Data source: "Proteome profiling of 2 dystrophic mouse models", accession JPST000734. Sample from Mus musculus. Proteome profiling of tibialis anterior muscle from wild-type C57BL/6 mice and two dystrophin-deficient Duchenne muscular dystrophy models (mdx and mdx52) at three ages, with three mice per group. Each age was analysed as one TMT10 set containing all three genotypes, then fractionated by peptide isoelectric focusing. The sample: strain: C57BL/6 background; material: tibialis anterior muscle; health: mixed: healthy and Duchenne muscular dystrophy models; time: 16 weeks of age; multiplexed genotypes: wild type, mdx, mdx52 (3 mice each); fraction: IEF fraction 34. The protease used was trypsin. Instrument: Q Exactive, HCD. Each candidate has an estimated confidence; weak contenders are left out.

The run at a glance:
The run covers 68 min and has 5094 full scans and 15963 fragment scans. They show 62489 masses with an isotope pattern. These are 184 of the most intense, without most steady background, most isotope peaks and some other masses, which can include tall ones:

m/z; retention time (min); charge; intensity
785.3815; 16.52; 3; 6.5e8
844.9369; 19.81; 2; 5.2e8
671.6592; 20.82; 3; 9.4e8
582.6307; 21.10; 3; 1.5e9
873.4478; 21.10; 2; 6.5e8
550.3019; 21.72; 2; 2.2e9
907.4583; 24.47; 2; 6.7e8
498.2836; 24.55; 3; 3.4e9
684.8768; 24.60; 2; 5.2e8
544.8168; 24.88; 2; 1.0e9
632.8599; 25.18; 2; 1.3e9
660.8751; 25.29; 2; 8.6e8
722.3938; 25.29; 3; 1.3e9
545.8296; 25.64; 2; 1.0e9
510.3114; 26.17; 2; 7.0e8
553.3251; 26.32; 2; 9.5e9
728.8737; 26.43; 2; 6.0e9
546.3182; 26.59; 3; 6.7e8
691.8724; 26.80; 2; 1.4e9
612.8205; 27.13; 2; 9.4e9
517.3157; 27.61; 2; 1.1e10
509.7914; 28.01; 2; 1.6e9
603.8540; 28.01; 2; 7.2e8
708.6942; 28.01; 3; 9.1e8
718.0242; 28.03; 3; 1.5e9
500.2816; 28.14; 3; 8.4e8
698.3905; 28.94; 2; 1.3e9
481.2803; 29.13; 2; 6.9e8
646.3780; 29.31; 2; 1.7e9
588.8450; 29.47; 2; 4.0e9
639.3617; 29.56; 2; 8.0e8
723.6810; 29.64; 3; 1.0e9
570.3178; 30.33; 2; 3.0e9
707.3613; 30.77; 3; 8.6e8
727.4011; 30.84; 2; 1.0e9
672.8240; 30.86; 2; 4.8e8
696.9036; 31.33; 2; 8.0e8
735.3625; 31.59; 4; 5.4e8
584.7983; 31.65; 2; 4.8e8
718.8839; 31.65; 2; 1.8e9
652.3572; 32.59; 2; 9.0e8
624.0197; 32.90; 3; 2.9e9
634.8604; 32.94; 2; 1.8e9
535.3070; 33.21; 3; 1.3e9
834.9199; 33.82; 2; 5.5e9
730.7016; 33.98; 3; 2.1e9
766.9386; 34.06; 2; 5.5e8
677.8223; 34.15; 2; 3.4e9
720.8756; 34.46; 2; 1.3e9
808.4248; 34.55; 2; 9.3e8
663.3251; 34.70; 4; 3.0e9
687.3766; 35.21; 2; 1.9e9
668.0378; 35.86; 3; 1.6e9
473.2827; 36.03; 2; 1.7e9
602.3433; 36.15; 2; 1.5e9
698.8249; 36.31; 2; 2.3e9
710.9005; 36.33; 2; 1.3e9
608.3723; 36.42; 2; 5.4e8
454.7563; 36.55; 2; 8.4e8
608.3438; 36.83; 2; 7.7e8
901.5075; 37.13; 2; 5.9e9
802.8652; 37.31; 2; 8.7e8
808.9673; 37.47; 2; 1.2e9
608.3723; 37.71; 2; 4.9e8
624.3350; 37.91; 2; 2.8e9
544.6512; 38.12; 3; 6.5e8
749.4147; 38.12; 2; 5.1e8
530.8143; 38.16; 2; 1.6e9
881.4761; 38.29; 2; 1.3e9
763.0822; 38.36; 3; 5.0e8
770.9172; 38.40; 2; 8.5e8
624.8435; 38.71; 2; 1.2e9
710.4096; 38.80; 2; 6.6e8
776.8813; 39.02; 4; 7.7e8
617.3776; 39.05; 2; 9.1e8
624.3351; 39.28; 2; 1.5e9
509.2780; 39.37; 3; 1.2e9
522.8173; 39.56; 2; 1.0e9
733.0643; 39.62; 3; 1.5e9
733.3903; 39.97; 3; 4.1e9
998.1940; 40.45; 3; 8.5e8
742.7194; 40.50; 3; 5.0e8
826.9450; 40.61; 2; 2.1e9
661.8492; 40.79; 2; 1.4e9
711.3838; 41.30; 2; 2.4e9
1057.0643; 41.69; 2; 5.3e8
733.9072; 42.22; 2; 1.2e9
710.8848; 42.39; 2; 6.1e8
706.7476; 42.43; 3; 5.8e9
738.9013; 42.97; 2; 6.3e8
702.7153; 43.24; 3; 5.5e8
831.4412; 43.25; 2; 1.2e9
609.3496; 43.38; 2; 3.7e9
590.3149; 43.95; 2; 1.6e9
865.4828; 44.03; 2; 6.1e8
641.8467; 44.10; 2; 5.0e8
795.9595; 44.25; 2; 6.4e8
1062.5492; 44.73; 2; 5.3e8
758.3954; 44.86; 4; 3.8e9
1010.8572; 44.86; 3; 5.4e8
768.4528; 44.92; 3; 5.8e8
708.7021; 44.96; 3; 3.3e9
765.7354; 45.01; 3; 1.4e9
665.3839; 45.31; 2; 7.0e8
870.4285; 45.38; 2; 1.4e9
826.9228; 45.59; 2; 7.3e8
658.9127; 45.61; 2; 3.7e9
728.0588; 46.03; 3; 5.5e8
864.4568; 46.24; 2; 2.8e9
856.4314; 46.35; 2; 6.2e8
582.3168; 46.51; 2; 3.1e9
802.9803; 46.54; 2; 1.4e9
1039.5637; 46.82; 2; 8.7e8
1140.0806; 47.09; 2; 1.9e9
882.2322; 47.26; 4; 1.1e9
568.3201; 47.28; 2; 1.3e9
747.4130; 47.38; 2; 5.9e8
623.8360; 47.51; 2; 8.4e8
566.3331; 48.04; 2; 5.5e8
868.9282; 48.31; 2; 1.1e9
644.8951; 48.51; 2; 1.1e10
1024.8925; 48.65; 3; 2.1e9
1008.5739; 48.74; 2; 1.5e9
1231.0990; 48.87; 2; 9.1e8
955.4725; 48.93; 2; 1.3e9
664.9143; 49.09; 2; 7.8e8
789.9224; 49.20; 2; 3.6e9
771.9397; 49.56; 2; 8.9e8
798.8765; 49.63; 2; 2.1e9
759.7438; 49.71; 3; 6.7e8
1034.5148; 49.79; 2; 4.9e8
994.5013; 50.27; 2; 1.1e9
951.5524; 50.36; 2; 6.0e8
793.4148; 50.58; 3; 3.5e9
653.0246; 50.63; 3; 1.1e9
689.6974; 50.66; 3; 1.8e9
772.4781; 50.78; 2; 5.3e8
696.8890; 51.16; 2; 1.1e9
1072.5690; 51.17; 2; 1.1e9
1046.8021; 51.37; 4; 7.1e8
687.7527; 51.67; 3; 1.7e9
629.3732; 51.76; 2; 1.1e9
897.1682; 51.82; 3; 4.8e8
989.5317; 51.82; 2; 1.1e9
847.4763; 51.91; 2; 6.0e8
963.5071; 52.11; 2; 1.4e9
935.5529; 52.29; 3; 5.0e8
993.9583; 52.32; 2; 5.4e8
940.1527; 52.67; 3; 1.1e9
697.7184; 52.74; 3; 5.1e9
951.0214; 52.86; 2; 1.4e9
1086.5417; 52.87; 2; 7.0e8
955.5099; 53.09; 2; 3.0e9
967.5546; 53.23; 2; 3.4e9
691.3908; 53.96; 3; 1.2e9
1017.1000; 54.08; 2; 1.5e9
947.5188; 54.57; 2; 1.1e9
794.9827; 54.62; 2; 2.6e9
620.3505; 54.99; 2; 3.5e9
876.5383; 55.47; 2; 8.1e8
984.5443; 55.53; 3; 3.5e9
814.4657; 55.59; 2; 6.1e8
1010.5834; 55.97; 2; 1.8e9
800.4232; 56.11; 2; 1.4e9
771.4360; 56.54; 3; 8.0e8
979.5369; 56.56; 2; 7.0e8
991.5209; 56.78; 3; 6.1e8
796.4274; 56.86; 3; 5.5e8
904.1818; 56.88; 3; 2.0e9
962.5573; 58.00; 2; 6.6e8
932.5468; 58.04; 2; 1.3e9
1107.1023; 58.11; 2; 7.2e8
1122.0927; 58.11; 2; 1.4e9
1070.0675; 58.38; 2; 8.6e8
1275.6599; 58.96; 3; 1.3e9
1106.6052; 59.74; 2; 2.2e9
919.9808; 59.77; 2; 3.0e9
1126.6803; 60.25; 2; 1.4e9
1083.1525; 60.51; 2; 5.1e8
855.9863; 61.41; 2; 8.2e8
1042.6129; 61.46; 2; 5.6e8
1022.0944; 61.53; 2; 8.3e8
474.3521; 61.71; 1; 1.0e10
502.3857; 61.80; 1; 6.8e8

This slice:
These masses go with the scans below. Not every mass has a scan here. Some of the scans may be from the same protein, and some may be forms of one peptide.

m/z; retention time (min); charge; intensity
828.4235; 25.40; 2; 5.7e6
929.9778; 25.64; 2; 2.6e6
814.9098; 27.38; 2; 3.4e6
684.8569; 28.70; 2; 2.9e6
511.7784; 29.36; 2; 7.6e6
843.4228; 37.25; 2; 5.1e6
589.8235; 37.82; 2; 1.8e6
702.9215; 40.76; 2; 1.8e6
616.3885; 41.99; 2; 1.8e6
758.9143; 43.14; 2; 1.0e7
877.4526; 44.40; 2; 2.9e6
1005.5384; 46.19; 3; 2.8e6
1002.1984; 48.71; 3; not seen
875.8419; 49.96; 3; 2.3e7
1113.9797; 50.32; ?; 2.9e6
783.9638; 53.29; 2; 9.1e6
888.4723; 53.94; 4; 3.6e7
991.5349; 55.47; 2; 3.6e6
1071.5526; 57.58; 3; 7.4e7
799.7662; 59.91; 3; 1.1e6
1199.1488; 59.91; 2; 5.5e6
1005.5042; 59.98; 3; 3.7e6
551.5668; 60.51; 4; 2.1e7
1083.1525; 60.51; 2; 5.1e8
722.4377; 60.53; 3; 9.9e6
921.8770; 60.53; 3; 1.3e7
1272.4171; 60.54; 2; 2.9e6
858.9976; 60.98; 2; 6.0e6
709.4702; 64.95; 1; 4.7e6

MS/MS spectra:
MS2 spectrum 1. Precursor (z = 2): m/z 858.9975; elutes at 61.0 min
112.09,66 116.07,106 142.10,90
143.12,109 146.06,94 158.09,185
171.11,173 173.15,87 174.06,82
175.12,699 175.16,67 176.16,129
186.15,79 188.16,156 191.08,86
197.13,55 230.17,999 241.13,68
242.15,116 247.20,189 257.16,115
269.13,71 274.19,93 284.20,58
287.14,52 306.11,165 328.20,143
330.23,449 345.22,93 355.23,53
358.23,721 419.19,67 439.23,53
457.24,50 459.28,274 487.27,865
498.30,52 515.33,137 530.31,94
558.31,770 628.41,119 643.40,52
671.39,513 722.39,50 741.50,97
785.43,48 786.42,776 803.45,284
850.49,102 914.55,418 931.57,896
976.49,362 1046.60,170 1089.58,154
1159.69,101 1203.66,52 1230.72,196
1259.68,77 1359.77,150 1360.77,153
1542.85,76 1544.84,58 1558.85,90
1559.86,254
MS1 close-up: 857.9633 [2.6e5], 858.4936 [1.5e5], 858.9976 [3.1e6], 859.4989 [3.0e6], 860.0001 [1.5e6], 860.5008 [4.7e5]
Matched peaks: 175.12 = y1, 274.19 = y2, 345.22 = y3, 515.33 = y5, 628.41 = y6, 741.50 = y7, 931.57 = y8, 1046.60 = y9, 1159.69 = y10, 1230.72 = y11, 1359.77 = y12, 358.23 = b1, 487.27 = b2, 558.31 = b3, 671.39 = b4, 786.42 = b5, 976.49 = b6, 1089.58 = b7, 1259.68 = b9, 158.09 = y1-NH3, 257.16 = y2-NH3, 328.20 = y3-NH3, 498.30 = y5-NH3, 914.55 = y8-NH3, 330.23 = a1, 459.28 = a2, 530.31 = a3, 643.40 = a4, 850.49 = precursor-NH3++, 143.12 = int(LG-CO), 171.11 = int(LG), 242.15 = int(GLA), 284.20 = int(LLG), 306.11 = int(DW[+3.9949]), 355.23 = int(LGLA), 419.19 = int(IDW[+3.9949]), 112.09 = imm. R-NH3, 230.17 = cleaved tag, 1360.77 = y12 13C
Top candidate: [+229.1629]-QEAIDW[+3.9949]LLGLAVR (confidence 90%)

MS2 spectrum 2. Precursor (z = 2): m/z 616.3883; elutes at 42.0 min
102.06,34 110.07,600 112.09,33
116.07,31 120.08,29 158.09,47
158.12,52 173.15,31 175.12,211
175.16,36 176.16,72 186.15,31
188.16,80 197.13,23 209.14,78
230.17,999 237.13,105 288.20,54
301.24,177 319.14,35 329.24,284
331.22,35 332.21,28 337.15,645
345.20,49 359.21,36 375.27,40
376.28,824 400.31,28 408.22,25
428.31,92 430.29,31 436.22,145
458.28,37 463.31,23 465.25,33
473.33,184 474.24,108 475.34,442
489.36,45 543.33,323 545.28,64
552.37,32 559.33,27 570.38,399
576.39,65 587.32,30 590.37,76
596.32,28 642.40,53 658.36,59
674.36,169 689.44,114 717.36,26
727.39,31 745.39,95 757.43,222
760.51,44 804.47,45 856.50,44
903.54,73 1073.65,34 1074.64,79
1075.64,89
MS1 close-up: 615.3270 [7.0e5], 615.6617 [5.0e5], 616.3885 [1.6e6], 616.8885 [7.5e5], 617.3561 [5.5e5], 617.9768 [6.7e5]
Matched peaks: 376.28 = y1, 475.34 = y2, 590.37 = y3, 689.44 = y4, 804.47 = y5, 903.54 = y6, 329.24 = b1, 428.31 = b2, 543.33 = b3, 642.40 = b4, 757.43 = b5, 856.50 = b6, 301.24 = a1, 400.31 = a2, 230.17 = cleaved tag
Top candidate: [+229.1629]-VVDVDVK[+229.1629] (confidence 99%)

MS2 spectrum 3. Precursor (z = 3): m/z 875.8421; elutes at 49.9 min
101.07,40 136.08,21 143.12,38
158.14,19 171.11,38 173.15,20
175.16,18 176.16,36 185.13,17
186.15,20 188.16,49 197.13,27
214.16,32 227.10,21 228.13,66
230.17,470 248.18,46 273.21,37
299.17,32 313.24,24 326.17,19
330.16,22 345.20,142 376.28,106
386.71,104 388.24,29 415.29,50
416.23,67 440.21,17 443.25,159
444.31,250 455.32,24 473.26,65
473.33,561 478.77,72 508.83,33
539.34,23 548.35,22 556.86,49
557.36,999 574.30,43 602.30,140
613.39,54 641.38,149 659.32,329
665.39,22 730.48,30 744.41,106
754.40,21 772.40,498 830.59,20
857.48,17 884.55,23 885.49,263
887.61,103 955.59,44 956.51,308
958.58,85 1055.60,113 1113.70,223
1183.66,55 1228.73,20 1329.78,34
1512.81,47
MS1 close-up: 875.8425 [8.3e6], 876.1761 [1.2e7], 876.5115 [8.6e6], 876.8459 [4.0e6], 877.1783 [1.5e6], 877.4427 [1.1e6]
Matched peaks: 376.28 = y1, 473.33 = y2, 830.59 = y3, 887.61 = y4, 444.31 = y4++, 508.83 = y5++, 1113.70 = y6, 557.36 = y6++, 1228.73 = y7, 1329.78 = y8, 665.39 = y8++, 345.20 = b1, 416.23 = b2, 473.26 = b3, 602.30 = b4, 659.32 = b5, 772.40 = b6, 885.49 = b7, 1055.60 = b9, 1183.66 = b10, 1512.81 = b13, 455.32 = y2-H2O, 548.35 = y6-H2O++, 754.40 = b6-H2O, 388.24 = a2, 574.30 = a4, 744.41 = a6, 143.12 = int(GL-CO), 171.11 = int(GL), 185.13 = int(LA), 227.10 = int(PE), 228.13 = int(VQ), 299.17 = int(AVQ), 330.16 = int(ITD), 415.29 = int(GK[+229.1629]), 641.38 = int(PEGK[+229.1629]), 101.07 = imm. Q, 230.17 = cleaved tag
Top candidate: [+229.1629]-DAGEGLLAVQITDPEGK[+229.1629]PK[+229.1629] (confidence 99%)

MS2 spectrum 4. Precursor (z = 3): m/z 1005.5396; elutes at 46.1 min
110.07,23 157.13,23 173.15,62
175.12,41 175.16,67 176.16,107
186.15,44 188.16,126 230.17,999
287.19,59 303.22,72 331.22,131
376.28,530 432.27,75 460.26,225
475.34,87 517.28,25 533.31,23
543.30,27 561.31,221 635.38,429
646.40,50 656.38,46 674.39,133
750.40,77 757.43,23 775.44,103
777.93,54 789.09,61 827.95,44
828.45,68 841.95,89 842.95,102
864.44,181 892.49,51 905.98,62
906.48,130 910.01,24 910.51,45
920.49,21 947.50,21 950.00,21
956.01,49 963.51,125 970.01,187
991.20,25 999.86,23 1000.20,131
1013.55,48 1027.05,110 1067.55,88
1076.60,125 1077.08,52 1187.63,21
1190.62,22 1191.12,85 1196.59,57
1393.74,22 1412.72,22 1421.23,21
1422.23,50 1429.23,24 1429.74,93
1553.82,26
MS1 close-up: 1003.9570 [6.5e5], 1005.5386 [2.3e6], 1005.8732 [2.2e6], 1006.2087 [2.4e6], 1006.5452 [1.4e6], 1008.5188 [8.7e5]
Matched peaks: 376.28 = y1, 475.34 = y2, 635.38 = y3, 750.40 = y4, 864.44 = y5, 963.51 = y6, 1076.60 = y7, 910.01 = y11++, 331.22 = b1, 460.26 = b2, 561.31 = b3, 674.39 = b4, 775.44 = b5, 1067.55 = b7, 1196.59 = b8, 841.95 = b10++, 905.98 = b11++, 970.01 = b12++, 1190.62 = b16++, 1187.63 = y8-NH3, 543.30 = b3-H2O, 656.38 = b4-H2O, 757.43 = b5-H2O, 920.49 = b6-H2O, 303.22 = a1, 432.27 = a2, 533.31 = a3, 646.40 = a4, 999.86 = precursor-NH3+++, 230.17 = cleaved tag, 906.48 = b11++ 13C, 910.51 = y11++ 13C
Top candidate: [+229.1629]-TETITYEEK[+229.1629]EQQLVNDC[+57.0215]VK[+229.1629] (confidence 99%)

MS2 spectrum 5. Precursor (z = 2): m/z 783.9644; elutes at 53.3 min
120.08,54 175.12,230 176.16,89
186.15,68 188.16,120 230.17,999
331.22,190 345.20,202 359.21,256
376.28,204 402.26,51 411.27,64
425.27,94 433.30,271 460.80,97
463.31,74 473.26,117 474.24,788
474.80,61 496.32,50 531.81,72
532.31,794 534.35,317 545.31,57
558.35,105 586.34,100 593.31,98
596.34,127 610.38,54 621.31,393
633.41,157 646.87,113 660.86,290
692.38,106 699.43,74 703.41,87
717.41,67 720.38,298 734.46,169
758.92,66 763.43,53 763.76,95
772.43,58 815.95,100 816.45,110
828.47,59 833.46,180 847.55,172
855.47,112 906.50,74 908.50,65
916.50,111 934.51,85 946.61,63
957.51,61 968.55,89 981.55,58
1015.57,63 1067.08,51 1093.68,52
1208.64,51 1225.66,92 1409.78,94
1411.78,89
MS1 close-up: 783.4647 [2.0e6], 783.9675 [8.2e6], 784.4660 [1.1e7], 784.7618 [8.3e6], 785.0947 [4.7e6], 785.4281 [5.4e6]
Matched peaks: 376.28 = y1, 433.30 = y2, 534.35 = y3, 633.41 = y4, 734.46 = y5, 847.55 = y6, 946.61 = y7, 1093.68 = y8, 359.21 = b1, 474.24 = b2, 621.31 = b3, 720.38 = b4, 833.46 = b5, 934.51 = b6, 596.34 = y9-NH3++, 916.50 = b6-H2O, 1015.57 = b7-H2O, 331.22 = a1, 593.31 = a3, 692.38 = a4, 120.08 = imm. F, 230.17 = cleaved tag
Top candidate: [+229.1629]-EDFVLTVTGK[+229.1629] (confidence 99%)

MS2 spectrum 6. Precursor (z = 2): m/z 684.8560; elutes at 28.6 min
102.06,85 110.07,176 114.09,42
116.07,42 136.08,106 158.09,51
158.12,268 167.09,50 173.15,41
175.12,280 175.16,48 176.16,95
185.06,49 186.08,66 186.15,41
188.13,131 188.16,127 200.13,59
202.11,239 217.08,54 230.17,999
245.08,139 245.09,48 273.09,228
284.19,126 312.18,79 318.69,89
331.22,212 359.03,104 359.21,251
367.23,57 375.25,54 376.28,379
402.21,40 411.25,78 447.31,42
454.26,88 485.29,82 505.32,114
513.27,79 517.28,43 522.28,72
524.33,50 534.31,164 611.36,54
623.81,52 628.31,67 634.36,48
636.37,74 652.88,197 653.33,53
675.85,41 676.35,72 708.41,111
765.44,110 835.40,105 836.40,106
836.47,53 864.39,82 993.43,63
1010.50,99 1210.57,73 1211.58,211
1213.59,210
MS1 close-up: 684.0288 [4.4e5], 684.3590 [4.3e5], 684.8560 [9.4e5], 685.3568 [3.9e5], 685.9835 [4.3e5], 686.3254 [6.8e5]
Matched peaks: 376.28 = y1, 505.32 = y2, 634.36 = y3, 1010.50 = y6, 359.21 = b1, 517.28 = b3, 864.39 = b5, 993.43 = b6, 835.40 = y4-NH3, 331.22 = a1, 836.40 = a5, 675.85 = precursor-H2O++, 102.06 = imm. E, 230.17 = cleaved tag
Top candidate: [+229.1629]-EGTW[+31.9898]EEK[+229.1629] (confidence 90%)

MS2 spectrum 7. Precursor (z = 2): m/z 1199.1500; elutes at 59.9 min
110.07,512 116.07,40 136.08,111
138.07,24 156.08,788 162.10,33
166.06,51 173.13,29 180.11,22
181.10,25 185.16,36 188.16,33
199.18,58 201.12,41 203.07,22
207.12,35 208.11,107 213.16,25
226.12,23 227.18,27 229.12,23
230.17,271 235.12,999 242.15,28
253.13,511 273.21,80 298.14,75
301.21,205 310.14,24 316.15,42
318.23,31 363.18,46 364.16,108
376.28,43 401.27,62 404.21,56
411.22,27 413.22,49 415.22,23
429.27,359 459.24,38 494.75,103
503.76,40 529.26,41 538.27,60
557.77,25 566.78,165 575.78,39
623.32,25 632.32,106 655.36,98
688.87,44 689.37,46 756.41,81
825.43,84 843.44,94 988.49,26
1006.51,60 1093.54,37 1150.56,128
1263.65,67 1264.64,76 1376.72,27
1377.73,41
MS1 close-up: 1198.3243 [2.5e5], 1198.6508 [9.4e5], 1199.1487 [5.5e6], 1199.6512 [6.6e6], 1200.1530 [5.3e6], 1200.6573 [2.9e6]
Matched peaks: 156.08 = y1, 253.13 = y2, 301.21 = b1, 429.27 = b2, 655.36 = b4, 756.41 = b5, 843.44 = b6, 1006.51 = b7, 1093.54 = b8, 1150.56 = b9, 1263.65 = b10, 1376.72 = b11, 138.07 = y1-H2O, 235.12 = y2-H2O, 363.18 = y3-H2O, 364.16 = y3-NH3, 825.43 = b6-H2O, 988.49 = b7-H2O, 273.21 = a1, 401.27 = a2, 173.13 = int(SL-CO), 185.16 = int(LV-CO), 199.18 = int(LL-CO), 201.12 = int(SL), 203.07 = int(DS), 213.16 = int(LV), 226.12 = int(QP), 227.18 = int(LL), 229.12 = int(ID), 242.15 = int(LQ), 298.14 = int(IDS-H2O), 316.15 = int(IDS), 415.22 = int(DSLV), 110.07 = imm. H, 136.08 = imm. Y, 230.17 = cleaved tag, 1264.64 = b10 13C, 1377.73 = b11 13C
Top candidate: [+229.1629]-AQPETSYSGLLIDSLVLQPH (confidence 99%)

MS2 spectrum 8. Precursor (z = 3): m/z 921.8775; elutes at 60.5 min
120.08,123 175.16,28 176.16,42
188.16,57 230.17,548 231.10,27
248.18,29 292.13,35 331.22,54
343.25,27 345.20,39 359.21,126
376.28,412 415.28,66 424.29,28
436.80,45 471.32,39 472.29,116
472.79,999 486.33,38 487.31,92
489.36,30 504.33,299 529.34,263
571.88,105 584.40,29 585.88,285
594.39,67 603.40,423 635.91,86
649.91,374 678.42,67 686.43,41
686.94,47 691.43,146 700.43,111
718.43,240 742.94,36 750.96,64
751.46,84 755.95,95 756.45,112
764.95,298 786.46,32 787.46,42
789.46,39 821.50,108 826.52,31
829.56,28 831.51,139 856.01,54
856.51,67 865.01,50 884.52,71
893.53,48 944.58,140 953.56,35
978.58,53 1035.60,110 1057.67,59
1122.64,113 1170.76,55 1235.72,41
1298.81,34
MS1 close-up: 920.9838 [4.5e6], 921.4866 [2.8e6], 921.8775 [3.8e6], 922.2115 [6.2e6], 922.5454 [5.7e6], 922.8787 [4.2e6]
Matched peaks: 376.28 = y1, 504.33 = y2, 603.40 = y3, 718.43 = y4, 831.51 = y5, 978.58 = y6, 1035.60 = y7, 1122.64 = y8, 1235.72 = y9, 359.21 = b1, 472.29 = b2, 829.56 = b3, 415.28 = b3++, 944.58 = b4, 472.79 = b4++, 1057.67 = b5, 529.34 = b5++, 1170.76 = b6, 585.88 = b6++, 1298.81 = b7, 649.91 = b7++, 700.43 = b8++, 764.95 = b9++, 821.50 = b10++, 865.01 = b11++, 893.53 = b12++, 486.33 = y2-H2O, 487.31 = y2-NH3, 691.43 = b8-H2O++, 755.95 = b9-H2O++, 756.45 = b9-NH3++, 856.01 = b11-H2O++, 856.51 = b11-NH3++, 884.52 = b12-H2O++, 331.22 = a1, 231.10 = int(TE), 292.13 = int(SGF), 120.08 = imm. F, 230.17 = cleaved tag
Top candidate: [+229.1629]-ELK[+229.1629]DLLQTELSGFLDVQK[+229.1629] (confidence 99%)

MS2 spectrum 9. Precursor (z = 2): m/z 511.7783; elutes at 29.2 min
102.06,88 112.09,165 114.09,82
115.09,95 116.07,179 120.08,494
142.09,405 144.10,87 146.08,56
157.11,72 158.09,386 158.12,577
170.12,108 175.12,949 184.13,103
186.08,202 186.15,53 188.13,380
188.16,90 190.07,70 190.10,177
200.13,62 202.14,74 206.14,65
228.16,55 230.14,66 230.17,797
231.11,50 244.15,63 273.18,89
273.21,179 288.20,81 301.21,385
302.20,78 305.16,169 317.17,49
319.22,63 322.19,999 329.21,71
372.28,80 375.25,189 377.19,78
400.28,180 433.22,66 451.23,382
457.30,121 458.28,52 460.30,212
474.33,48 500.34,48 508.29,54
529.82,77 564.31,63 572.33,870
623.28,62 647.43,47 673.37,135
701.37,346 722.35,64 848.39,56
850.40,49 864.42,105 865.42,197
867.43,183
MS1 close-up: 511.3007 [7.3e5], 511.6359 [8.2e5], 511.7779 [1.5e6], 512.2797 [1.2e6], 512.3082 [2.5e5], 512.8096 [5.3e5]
Matched peaks: 175.12 = y1, 322.19 = y2, 451.23 = y3, 623.28 = y5, 722.35 = y6, 301.21 = b1, 400.28 = b2, 457.30 = b3, 572.33 = b4, 701.37 = b5, 157.11 = y1-H2O, 158.09 = y1-NH3, 305.16 = y2-NH3, 433.22 = y3-H2O, 273.21 = a1, 372.28 = a2, 673.37 = a5, 102.06 = imm. E, 112.09 = imm. R-NH3, 120.08 = imm. F, 230.17 = cleaved tag
Top candidate: [+229.1629]-AVGDEFR (confidence 99%)

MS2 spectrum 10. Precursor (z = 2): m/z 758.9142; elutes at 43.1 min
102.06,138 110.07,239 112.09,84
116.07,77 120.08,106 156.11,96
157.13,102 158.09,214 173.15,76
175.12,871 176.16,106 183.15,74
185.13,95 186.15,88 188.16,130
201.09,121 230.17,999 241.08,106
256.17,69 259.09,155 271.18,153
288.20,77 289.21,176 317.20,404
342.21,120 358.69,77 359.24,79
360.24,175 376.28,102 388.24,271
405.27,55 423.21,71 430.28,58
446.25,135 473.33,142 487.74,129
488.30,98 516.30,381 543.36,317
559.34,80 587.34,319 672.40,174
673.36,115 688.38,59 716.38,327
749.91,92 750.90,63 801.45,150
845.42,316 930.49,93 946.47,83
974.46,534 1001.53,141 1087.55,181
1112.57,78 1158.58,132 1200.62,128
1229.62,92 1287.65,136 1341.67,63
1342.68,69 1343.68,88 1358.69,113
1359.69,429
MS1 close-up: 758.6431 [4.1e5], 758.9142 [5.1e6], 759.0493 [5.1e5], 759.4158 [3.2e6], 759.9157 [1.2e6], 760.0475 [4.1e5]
Matched peaks: 175.12 = y1, 288.20 = y2, 359.24 = y3, 430.28 = y4, 543.36 = y5, 672.40 = y6, 801.45 = y7, 930.49 = y8, 1001.53 = y9, 1200.62 = y11, 317.20 = b1, 388.24 = b2, 516.30 = b3, 587.34 = b4, 716.38 = b5, 845.42 = b6, 974.46 = b7, 1087.55 = b8, 1158.58 = b9, 1229.62 = b10, 158.09 = y1-NH3, 271.18 = y2-NH3, 342.21 = y3-NH3, 1112.57 = y10-NH3, 289.21 = a1, 360.24 = a2, 488.30 = a3, 688.38 = a5, 946.47 = a7, 749.91 = precursor-H2O++, 157.13 = int(LA-CO), 185.13 = int(LA), 201.09 = int(AE), 241.08 = int(EE-H2O), 256.17 = int(LAA), 259.09 = int(EE), 102.06 = imm. E, 112.09 = imm. R-NH3, 230.17 = cleaved tag
Top candidate: [+229.1629]-SAQAEEELAALR (confidence 99%)

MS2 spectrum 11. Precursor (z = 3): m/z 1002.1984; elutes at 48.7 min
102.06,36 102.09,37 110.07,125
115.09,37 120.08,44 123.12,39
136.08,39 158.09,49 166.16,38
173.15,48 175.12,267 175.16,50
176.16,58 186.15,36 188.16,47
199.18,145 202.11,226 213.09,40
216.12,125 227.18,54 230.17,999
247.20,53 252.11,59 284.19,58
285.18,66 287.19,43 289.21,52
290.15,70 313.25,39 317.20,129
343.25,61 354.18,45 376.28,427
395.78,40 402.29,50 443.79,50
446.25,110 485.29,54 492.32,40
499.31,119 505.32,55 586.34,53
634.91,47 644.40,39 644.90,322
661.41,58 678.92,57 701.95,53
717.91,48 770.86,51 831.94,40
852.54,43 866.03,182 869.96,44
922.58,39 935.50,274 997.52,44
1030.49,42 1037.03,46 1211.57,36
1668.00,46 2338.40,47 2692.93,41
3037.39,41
Matched peaks: none
Top candidate: unassigned

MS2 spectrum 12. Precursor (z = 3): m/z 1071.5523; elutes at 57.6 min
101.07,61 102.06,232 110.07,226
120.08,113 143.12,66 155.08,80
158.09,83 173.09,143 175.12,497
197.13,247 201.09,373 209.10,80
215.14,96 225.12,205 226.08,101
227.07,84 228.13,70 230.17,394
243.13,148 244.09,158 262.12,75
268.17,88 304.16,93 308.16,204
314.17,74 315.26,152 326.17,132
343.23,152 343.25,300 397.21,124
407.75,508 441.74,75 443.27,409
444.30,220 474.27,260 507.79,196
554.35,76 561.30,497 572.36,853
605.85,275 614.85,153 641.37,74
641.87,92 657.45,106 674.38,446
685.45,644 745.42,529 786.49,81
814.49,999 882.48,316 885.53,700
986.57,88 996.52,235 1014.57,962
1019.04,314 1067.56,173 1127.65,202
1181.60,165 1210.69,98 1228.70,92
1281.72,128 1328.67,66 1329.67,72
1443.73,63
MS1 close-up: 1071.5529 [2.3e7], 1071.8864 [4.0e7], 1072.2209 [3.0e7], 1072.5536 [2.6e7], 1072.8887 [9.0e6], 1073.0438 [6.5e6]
Matched peaks: 175.12 = y1, 304.16 = y2, 474.27 = y4, 561.30 = y5, 674.38 = y6, 745.42 = y7, 882.48 = y8, 441.74 = y8++, 996.52 = y9, 1067.56 = y10, 1181.60 = y11, 1328.67 = y12, 343.25 = b1, 444.30 = b2, 572.36 = b3, 685.45 = b4, 814.49 = b5, 885.53 = b6, 1014.57 = b7, 1127.65 = b8, 1228.70 = b9, 158.09 = y1-NH3, 554.35 = b3-H2O, 1210.69 = b9-H2O, 1281.72 = b10-H2O, 315.26 = a1, 657.45 = a4, 786.49 = a5, 986.57 = a7, 155.08 = int(TA-H2O), 173.09 = int(TA), 197.13 = int(LT-H2O), 201.09 = int(EA), 209.10 = int(HA), 215.14 = int(LT), 225.12 = int(LE-H2O), 228.13 = int(VQ), 243.13 = int(LE), 244.09 = int(QD), 262.12 = int(NF), 314.17 = int(LEA), 101.07 = imm. Q, 102.06 = imm. E, 110.07 = imm. H, 120.08 = imm. F, 230.17 = cleaved tag, 1329.67 = y12 13C
Top candidate: [+229.1629]-LTQLEAELTAVQDENFNANHALSGLER (confidence 99%)

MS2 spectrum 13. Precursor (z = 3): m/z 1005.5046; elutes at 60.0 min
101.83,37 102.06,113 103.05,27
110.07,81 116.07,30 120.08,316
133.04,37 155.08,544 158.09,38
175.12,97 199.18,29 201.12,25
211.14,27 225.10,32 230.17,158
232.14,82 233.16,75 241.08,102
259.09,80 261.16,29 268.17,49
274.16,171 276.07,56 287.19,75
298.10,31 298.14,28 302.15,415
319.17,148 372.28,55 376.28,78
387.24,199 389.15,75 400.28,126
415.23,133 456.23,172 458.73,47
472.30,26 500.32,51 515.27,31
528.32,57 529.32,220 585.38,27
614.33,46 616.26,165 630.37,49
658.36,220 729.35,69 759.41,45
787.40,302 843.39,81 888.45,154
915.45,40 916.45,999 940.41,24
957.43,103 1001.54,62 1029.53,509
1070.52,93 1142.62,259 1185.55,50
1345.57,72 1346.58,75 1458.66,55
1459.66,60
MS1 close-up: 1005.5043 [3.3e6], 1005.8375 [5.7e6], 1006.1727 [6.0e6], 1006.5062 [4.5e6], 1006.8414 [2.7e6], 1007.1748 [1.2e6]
Matched peaks: 175.12 = y1, 232.14 = y2, 319.17 = y3, 456.23 = y4, 616.26 = y5, 729.35 = y6, 843.39 = y7, 957.43 = y8, 1070.52 = y9, 1185.55 = y10, 1345.57 = y11, 1458.66 = y12, 287.19 = b1, 400.28 = b2, 529.32 = b3, 658.36 = b4, 787.40 = b5, 916.45 = b6, 1029.53 = b7, 1142.62 = b8, 158.09 = y1-NH3, 940.41 = y8-NH3, 372.28 = a2, 630.37 = a4, 759.41 = a5, 888.45 = a6, 1001.54 = a7, 155.08 = int(PG), 211.14 = int(LP), 225.10 = int(HS), 233.16 = int(FI-CO), 241.08 = int(EE-H2O), 259.09 = int(EE), 261.16 = int(FI), 268.17 = int(LPG), 276.07 = int(C[+57.0215]D), 298.10 = int(C[+57.0215]H), 302.15 = int(PGF), 389.15 = int(LC[+57.0215]D), 415.23 = int(LPGF), 528.32 = int(PGFIL), 102.06 = imm. E, 110.07 = imm. H, 120.08 = imm. F, 133.04 = imm. C(cam), 230.17 = cleaved tag, 1346.58 = y11 13C, 1459.66 = y12 13C
Top candidate: [+229.1629]-GIEEEEILPGFILC[+57.0215]DLNNLC[+57.0215]HSGR (confidence 99%)

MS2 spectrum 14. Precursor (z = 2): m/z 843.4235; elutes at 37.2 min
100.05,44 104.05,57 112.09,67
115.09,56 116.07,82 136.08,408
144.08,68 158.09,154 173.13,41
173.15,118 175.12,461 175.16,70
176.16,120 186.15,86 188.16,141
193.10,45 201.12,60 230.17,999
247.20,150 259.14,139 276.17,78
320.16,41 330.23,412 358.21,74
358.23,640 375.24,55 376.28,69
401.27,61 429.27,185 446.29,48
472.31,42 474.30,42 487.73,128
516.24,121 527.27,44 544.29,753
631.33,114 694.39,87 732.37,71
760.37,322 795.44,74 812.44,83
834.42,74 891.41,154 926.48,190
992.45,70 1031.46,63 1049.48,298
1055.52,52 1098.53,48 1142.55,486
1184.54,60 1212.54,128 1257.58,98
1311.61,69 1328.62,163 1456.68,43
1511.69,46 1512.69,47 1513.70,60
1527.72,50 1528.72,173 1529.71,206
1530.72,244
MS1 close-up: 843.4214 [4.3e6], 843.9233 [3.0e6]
Matched peaks: 175.12 = y1, 276.17 = y2, 375.24 = y3, 474.30 = y4, 694.39 = y6, 795.44 = y7, 926.48 = y8, 1055.52 = y9, 1142.55 = y10, 1257.58 = y11, 1328.62 = y12, 358.23 = b1, 429.27 = b2, 544.29 = b3, 631.33 = b4, 760.37 = b5, 891.41 = b6, 992.45 = b7, 1049.48 = b8, 1212.54 = b9, 1311.61 = b10, 158.09 = y1-NH3, 259.14 = y2-NH3, 358.21 = y3-NH3, 527.27 = b3-NH3, 1031.46 = b8-H2O, 330.23 = a1, 401.27 = a2, 732.37 = a5, 1184.54 = a9, 834.42 = precursor-H2O++, 173.13 = int(VT-CO), 201.12 = int(VT), 320.16 = int(GYV), 104.05 = imm. M, 112.09 = imm. R-NH3, 136.08 = imm. Y, 230.17 = cleaved tag
Top candidate: [+229.1629]-QADSEMTGYVVTR (confidence 99%)

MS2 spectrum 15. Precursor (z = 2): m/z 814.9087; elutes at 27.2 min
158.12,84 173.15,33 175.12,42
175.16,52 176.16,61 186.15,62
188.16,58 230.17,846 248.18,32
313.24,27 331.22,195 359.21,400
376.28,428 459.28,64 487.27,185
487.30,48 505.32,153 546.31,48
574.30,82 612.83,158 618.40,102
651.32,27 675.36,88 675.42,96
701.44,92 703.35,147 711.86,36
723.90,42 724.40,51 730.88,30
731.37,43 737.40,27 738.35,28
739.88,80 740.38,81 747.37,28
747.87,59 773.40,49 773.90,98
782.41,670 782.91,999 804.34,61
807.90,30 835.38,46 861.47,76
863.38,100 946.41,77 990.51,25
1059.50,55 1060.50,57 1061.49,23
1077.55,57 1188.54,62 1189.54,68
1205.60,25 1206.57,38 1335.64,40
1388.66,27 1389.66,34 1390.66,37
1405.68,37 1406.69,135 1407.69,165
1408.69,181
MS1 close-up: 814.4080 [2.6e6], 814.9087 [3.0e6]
Matched peaks: 376.28 = y1, 505.32 = y2, 618.40 = y3, 359.21 = b1, 487.27 = b2, 574.30 = b3, 703.35 = b4, 863.38 = b5, 487.30 = y2-H2O, 701.44 = y4-CH4SO, 861.47 = y5-CH4SO, 990.51 = y6-CH4SO, 1077.55 = y7-CH4SO, 1205.60 = y8-CH4SO, 946.41 = b6-CH4SO, 1059.50 = b7-CH4SO, 1188.54 = b8-CH4SO, 331.22 = a1, 459.28 = a2, 546.31 = a3, 675.36 = a4, 835.38 = a5, 782.41 = precursor-CH4SO++, 230.17 = cleaved tag, 782.91 = precursor-CH4SO++ 13C, 1060.50 = b7-CH4SO 13C, 1189.54 = b8-CH4SO 13C
Top candidate: [+229.1629]-EQSEC[+57.0215]M[+15.9949]LEK[+229.1629] via the M+1 peak (confidence 99%)

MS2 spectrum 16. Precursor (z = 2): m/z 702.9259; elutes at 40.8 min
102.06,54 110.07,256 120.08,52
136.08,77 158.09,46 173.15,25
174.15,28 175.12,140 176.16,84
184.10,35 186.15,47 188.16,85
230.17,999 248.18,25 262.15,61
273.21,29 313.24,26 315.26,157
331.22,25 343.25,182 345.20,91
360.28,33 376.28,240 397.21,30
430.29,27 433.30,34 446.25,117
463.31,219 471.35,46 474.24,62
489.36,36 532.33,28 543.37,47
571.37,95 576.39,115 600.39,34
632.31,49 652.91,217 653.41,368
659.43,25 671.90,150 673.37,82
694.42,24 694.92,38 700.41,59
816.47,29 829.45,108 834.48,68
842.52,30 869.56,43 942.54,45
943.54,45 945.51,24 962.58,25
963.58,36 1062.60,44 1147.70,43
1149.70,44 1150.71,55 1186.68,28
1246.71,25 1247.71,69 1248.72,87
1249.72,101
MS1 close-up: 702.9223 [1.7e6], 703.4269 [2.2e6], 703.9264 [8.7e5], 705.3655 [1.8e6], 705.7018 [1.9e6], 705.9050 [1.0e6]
Matched peaks: 376.28 = y1, 463.31 = y2, 576.39 = y3, 834.48 = y5, 1062.60 = y6, 343.25 = b1, 571.37 = b2, 700.41 = b3, 829.45 = b4, 942.54 = b5, 816.47 = y5-H2O, 315.26 = a1, 543.37 = a2, 102.06 = imm. E, 230.17 = cleaved tag, 943.54 = b5 13C
Top candidate: [+229.1629]-LK[+100.0160]EEISK[+229.1629] (confidence 90%)

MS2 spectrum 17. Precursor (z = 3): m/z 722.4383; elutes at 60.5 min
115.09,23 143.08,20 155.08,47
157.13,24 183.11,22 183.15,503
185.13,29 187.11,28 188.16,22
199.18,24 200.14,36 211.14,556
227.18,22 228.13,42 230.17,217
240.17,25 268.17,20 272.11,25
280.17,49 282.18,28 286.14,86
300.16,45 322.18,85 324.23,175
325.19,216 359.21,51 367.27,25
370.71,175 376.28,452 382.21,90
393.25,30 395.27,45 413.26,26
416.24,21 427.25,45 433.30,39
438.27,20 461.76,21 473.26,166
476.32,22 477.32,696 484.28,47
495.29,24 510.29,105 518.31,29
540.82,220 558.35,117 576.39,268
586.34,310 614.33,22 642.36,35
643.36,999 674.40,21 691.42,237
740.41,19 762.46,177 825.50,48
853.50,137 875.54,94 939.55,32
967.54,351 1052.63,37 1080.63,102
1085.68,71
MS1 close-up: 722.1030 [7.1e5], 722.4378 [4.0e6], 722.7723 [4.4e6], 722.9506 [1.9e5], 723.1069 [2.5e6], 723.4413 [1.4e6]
Matched peaks: 376.28 = y1, 477.32 = y2, 576.39 = y3, 691.42 = y4, 762.46 = y5, 875.54 = y6, 438.27 = y6++, 1085.68 = y8, 359.21 = b1, 416.24 = b2, 473.26 = b3, 586.34 = b4, 643.36 = b5, 740.41 = b6, 853.50 = b7, 967.54 = b8, 1080.63 = b9, 558.35 = a4, 825.50 = a7, 939.55 = a8, 1052.63 = a9, 155.08 = int(GP), 157.13 = int(LA-CO), 183.15 = int(PL-CO), 185.13 = int(LA), 199.18 = int(LL-CO), 200.14 = int(LN-CO), 211.14 = int(PL), 227.18 = int(LL), 228.13 = int(LN), 268.17 = int(LGP), 286.14 = int(ADV), 300.16 = int(LAD), 324.23 = int(IPL), 325.19 = int(PLN), 382.21 = int(GPLN), 395.27 = int(PLLA), 510.29 = int(PLLAD), 230.17 = cleaved tag
Top candidate: [+229.1629]-EGGLGPLNIPLLADVTK[+229.1629] (confidence 99%)

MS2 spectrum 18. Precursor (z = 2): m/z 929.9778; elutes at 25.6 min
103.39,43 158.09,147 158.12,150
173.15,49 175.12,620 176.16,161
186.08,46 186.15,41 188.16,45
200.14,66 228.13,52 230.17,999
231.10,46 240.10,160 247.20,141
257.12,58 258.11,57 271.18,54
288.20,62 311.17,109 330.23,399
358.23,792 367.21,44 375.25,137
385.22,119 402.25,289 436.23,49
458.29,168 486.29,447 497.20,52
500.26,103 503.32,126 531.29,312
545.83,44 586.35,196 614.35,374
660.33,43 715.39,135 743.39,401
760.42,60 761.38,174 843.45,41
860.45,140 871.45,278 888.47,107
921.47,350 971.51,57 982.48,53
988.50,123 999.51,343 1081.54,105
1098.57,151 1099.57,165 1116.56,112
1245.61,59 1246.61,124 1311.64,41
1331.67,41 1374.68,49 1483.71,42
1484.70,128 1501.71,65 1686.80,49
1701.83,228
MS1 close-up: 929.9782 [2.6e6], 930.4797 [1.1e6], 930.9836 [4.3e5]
Matched peaks: 175.12 = y1, 288.20 = y2, 402.25 = y3, 531.29 = y4, 660.33 = y5, 761.38 = y6, 860.45 = y7, 988.50 = y8, 1116.56 = y9, 1245.61 = y10, 1501.71 = y12, 358.23 = b1, 486.29 = b2, 614.35 = b3, 743.39 = b4, 871.45 = b5, 999.51 = b6, 1098.57 = b7, 158.09 = y1-NH3, 271.18 = y2-NH3, 385.22 = y3-NH3, 1483.71 = y12-H2O, 1484.70 = y12-NH3, 982.48 = b6-NH3, 1311.64 = b9-NH3, 330.23 = a1, 458.29 = a2, 586.35 = a3, 715.39 = a4, 843.45 = a5, 971.51 = a6, 921.47 = precursor-NH3++, 200.14 = int(QV-CO), 228.13 = int(QV), 231.10 = int(TE), 240.10 = int(QE-H2O), 257.12 = int(QQ), 258.11 = int(QE), 230.17 = cleaved tag, 1099.57 = b7 13C
Top candidate: [+229.1629]-QQQEQQVTEENLR (confidence 99%)

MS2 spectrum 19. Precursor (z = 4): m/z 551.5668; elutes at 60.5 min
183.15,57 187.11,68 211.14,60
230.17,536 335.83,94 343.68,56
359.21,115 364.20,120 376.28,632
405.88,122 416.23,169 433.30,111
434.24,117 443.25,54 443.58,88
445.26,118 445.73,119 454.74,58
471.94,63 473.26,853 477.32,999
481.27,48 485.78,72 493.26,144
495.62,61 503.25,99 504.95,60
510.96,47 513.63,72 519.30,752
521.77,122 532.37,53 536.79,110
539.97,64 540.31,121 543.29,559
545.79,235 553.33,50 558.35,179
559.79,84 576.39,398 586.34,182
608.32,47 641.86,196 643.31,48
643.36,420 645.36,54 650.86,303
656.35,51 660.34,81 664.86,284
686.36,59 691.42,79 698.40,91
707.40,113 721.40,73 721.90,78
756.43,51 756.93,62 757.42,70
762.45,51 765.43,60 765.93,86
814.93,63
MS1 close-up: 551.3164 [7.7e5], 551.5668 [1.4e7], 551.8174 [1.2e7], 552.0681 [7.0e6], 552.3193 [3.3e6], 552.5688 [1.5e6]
Matched peaks: none
Top candidate: no reliable match

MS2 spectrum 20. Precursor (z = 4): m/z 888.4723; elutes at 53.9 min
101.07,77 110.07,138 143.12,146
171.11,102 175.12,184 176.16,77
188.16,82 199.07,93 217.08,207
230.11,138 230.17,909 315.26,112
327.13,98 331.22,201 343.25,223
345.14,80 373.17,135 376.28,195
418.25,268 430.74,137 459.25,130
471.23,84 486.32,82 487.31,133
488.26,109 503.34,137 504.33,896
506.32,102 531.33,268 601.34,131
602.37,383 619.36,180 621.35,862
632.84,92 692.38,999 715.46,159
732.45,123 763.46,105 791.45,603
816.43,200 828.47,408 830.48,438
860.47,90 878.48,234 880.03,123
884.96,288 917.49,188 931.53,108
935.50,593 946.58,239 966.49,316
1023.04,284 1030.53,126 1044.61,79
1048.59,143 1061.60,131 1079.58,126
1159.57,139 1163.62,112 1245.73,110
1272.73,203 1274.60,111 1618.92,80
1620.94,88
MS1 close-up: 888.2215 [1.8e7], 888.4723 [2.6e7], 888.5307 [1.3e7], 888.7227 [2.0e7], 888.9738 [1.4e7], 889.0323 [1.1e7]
Matched peaks: 175.12 = y1, 488.26 = y4, 601.34 = y5, 828.47 = y7, 1030.53 = y9, 1159.57 = y10, 1274.60 = y11, 816.43 = y12++, 884.96 = y13++, 966.49 = y14++, 1023.04 = y15++, 1079.58 = y16++, 343.25 = b1, 506.32 = b2, 621.35 = b3, 692.38 = b4, 791.45 = b5, 878.48 = b6, 935.50 = b7, 1048.59 = b8, 1163.62 = b9, 471.23 = y4-NH3, 860.47 = b6-H2O, 917.49 = b7-H2O, 315.26 = a1, 763.46 = a5, 143.12 = int(AV-CO), 171.11 = int(AV), 199.07 = int(DT-H2O), 217.08 = int(DT), 230.11 = int(TQ), 327.13 = int(DTQ-H2O), 345.14 = int(DTQ), 373.17 = int(DAVS), 101.07 = imm. Q, 110.07 = imm. H, 230.17 = cleaved tag
Top candidate: [+229.1629]-IYDAVSGIDTQIIYHK[+229.1629]DESDNLLNQAR via the M+1 peak (confidence 99%)

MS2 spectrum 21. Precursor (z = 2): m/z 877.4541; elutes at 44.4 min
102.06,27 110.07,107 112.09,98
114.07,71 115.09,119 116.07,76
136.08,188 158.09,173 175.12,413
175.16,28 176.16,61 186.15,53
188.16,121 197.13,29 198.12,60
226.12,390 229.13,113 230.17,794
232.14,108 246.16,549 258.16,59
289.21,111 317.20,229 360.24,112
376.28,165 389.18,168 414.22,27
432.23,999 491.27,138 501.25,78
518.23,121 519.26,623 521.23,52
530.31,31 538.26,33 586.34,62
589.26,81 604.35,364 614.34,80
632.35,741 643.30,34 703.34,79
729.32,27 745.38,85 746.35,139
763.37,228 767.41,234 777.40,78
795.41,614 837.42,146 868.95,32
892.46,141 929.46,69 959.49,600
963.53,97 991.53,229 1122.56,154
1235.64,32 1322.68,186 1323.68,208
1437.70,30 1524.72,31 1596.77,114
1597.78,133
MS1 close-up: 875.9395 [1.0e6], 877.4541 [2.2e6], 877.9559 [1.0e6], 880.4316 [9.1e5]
Matched peaks: 175.12 = y1, 246.16 = y2, 538.26 = y4, 763.37 = y6, 959.49 = y8, 1122.56 = y9, 1235.64 = y10, 1322.68 = y11, 1437.70 = y12, 317.20 = b1, 432.23 = b2, 519.26 = b3, 632.35 = b4, 795.41 = b5, 892.46 = b6, 991.53 = b7, 158.09 = y1-NH3, 229.13 = y2-NH3, 521.23 = y4-NH3, 746.35 = y6-NH3, 414.22 = b2-H2O, 501.25 = b3-H2O, 614.34 = b4-H2O, 777.40 = b5-H2O, 289.21 = a1, 491.27 = a3, 604.35 = a4, 767.41 = a5, 963.53 = a7, 197.13 = int(PV), 198.12 = int(PQ-CO), 226.12 = int(PQ), 389.18 = int(PQY), 518.23 = int(PQYE), 589.26 = int(PQYEA), 102.06 = imm. E, 112.09 = imm. R-NH3, 136.08 = imm. Y, 230.17 = cleaved tag, 1323.68 = y11 13C
Top candidate: [+229.1629]-SDSLYPVPQYEAR (confidence 99%)

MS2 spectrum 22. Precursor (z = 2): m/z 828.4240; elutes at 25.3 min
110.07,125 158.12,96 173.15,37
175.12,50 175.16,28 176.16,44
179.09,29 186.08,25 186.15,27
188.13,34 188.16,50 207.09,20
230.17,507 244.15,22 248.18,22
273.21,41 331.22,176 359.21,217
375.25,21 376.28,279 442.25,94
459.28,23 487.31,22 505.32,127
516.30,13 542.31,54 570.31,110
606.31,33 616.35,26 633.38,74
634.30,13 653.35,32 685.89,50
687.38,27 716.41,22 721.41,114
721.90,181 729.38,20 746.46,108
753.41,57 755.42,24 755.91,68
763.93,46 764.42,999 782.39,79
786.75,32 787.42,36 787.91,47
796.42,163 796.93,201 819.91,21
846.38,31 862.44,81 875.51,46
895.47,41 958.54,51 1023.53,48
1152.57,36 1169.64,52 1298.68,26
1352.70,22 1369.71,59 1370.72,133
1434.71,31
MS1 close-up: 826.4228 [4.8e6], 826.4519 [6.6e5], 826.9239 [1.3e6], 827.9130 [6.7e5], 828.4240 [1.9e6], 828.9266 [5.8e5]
Matched peaks: 376.28 = y1, 505.32 = y2, 633.38 = y3, 746.46 = y4, 875.51 = y5, 359.21 = b1, 634.30 = b3, 487.31 = y2-H2O, 616.35 = y3-NH3, 958.54 = y6-CH4SO, 442.25 = b2-CH4SO, 570.31 = b3-CH4SO, 846.38 = b5-CH4SO, 331.22 = a1, 606.31 = a3, 796.42 = precursor-CH4SO++, 819.91 = precursor-NH3++, 230.17 = cleaved tag, 796.93 = precursor-CH4SO++ 13C
Top candidate: [+229.1629]-EM[+15.9949]QM[+15.9949]ELQEK[+229.1629] (confidence 99%)

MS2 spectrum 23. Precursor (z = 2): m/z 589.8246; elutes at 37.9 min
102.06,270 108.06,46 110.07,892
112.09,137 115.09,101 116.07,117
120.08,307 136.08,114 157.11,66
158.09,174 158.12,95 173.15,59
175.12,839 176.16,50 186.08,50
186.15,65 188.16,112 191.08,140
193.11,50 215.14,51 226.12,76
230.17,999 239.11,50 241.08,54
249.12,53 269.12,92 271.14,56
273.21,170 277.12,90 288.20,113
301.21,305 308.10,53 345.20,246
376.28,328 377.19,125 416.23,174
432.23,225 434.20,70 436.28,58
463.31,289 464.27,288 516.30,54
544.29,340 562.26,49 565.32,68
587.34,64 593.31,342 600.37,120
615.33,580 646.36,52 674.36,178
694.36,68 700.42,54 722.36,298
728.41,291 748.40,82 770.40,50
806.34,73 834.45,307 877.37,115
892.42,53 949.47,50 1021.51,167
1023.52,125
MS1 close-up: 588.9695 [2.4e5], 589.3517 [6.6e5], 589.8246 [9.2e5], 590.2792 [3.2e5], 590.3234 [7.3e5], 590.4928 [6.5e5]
Matched peaks: 175.12 = y1, 834.45 = y7, 345.20 = b1, 416.23 = b2, 544.29 = b3, 615.33 = b4, 728.41 = b5, 157.11 = y1-H2O, 158.09 = y1-NH3, 434.20 = y3-NH3, 516.30 = a3, 587.34 = a4, 700.42 = a5, 271.14 = int(AQA), 102.06 = imm. E, 112.09 = imm. R-NH3, 120.08 = imm. F, 230.17 = cleaved tag
Top candidate: [+229.1629]-DAQAIFER (confidence 99%)

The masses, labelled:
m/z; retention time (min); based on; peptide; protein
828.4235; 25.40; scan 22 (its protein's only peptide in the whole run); [+229.1629]-EM[+15.9949]QM[+15.9949]ELQEK[+229.1629]; Styxl2 (rests on one peptide)
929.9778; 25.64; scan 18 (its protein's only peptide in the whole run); [+229.1629]-QQQEQQVTEENLR; Plvap (rests on one peptide)
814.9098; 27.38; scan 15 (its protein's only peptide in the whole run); [+229.1629]-EQSEC[+57.0215]M[+15.9949]LEK[+229.1629] via the M+1 peak; Hspa12b (rests on one peptide)
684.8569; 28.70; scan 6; [+229.1629]-EGTW[+31.9898]EEK[+229.1629]; Pofut2
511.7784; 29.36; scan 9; [+229.1629]-AVGDEFR; Pofut2
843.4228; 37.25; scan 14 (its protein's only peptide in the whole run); [+229.1629]-QADSEMTGYVVTR; Mapk12 (rests on one peptide)
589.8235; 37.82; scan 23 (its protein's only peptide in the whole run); [+229.1629]-DAQAIFER; Rnf113a2 (rests on one peptide)
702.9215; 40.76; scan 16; [+229.1629]-LK[+100.0160]EEISK[+229.1629]; Hspa9
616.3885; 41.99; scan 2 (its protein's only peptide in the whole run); [+229.1629]-VVDVDVK[+229.1629]; Kif3b (rests on one peptide)
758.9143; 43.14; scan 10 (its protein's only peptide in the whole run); [+229.1629]-SAQAEEELAALR; Myh7b (rests on one peptide)
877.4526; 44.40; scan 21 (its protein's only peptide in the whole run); [+229.1629]-SDSLYPVPQYEAR; Ap5z1 (rests on one peptide)
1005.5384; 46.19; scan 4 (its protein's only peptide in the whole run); [+229.1629]-TETITYEEK[+229.1629]EQQLVNDC[+57.0215]VK[+229.1629]; Trak1 (rests on one peptide)
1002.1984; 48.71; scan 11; no label; -
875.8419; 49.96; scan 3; [+229.1629]-DAGEGLLAVQITDPEGK[+229.1629]PK[+229.1629]; Flna
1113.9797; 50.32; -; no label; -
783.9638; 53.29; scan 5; [+229.1629]-EDFVLTVTGK[+229.1629]; Nfia (or a close relative)
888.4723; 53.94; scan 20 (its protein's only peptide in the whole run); [+229.1629]-IYDAVSGIDTQIIYHK[+229.1629]DESDNLLNQAR via the M+1 peak; Lama4 (rests on one peptide)
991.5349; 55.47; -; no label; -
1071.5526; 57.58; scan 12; [+229.1629]-LTQLEAELTAVQDENFNANHALSGLER; Lamb2
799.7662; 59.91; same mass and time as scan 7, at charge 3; [+229.1629]-AQPETSYSGLLIDSLVLQPH; Lamb2
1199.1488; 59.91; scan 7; [+229.1629]-AQPETSYSGLLIDSLVLQPH; Lamb2
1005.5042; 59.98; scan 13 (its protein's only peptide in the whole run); [+229.1629]-GIEEEEILPGFILC[+57.0215]DLNNLC[+57.0215]HSGR; Gspt1 (rests on one peptide)
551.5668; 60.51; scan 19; no label; -
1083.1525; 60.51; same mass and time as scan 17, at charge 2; [+229.1629]-EGGLGPLNIPLLADVTK[+229.1629]; Prdx2
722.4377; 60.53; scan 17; [+229.1629]-EGGLGPLNIPLLADVTK[+229.1629]; Prdx2
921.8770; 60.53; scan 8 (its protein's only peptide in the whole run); [+229.1629]-ELK[+229.1629]DLLQTELSGFLDVQK[+229.1629]; S100a1 (rests on one peptide)
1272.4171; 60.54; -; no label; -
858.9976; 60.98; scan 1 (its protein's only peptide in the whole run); [+229.1629]-QEAIDW[+3.9949]LLGLAVR; RTRAF (rests on one peptide)
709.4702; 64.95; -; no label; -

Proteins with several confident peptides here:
- Scans 6 and 9: 2 peptides of GDP-fucose protein O-fucosyltransferase 2 (Pofut2, Q8VHI3). These scans cover residues 149-155 and 248-254 of its 429 residues.
- Scans 7 and 12: 2 peptides of Laminin subunit beta-2 (Lamb2, Q61292). These scans cover residues 705-724 and 1277-1303 of its 1799 residues.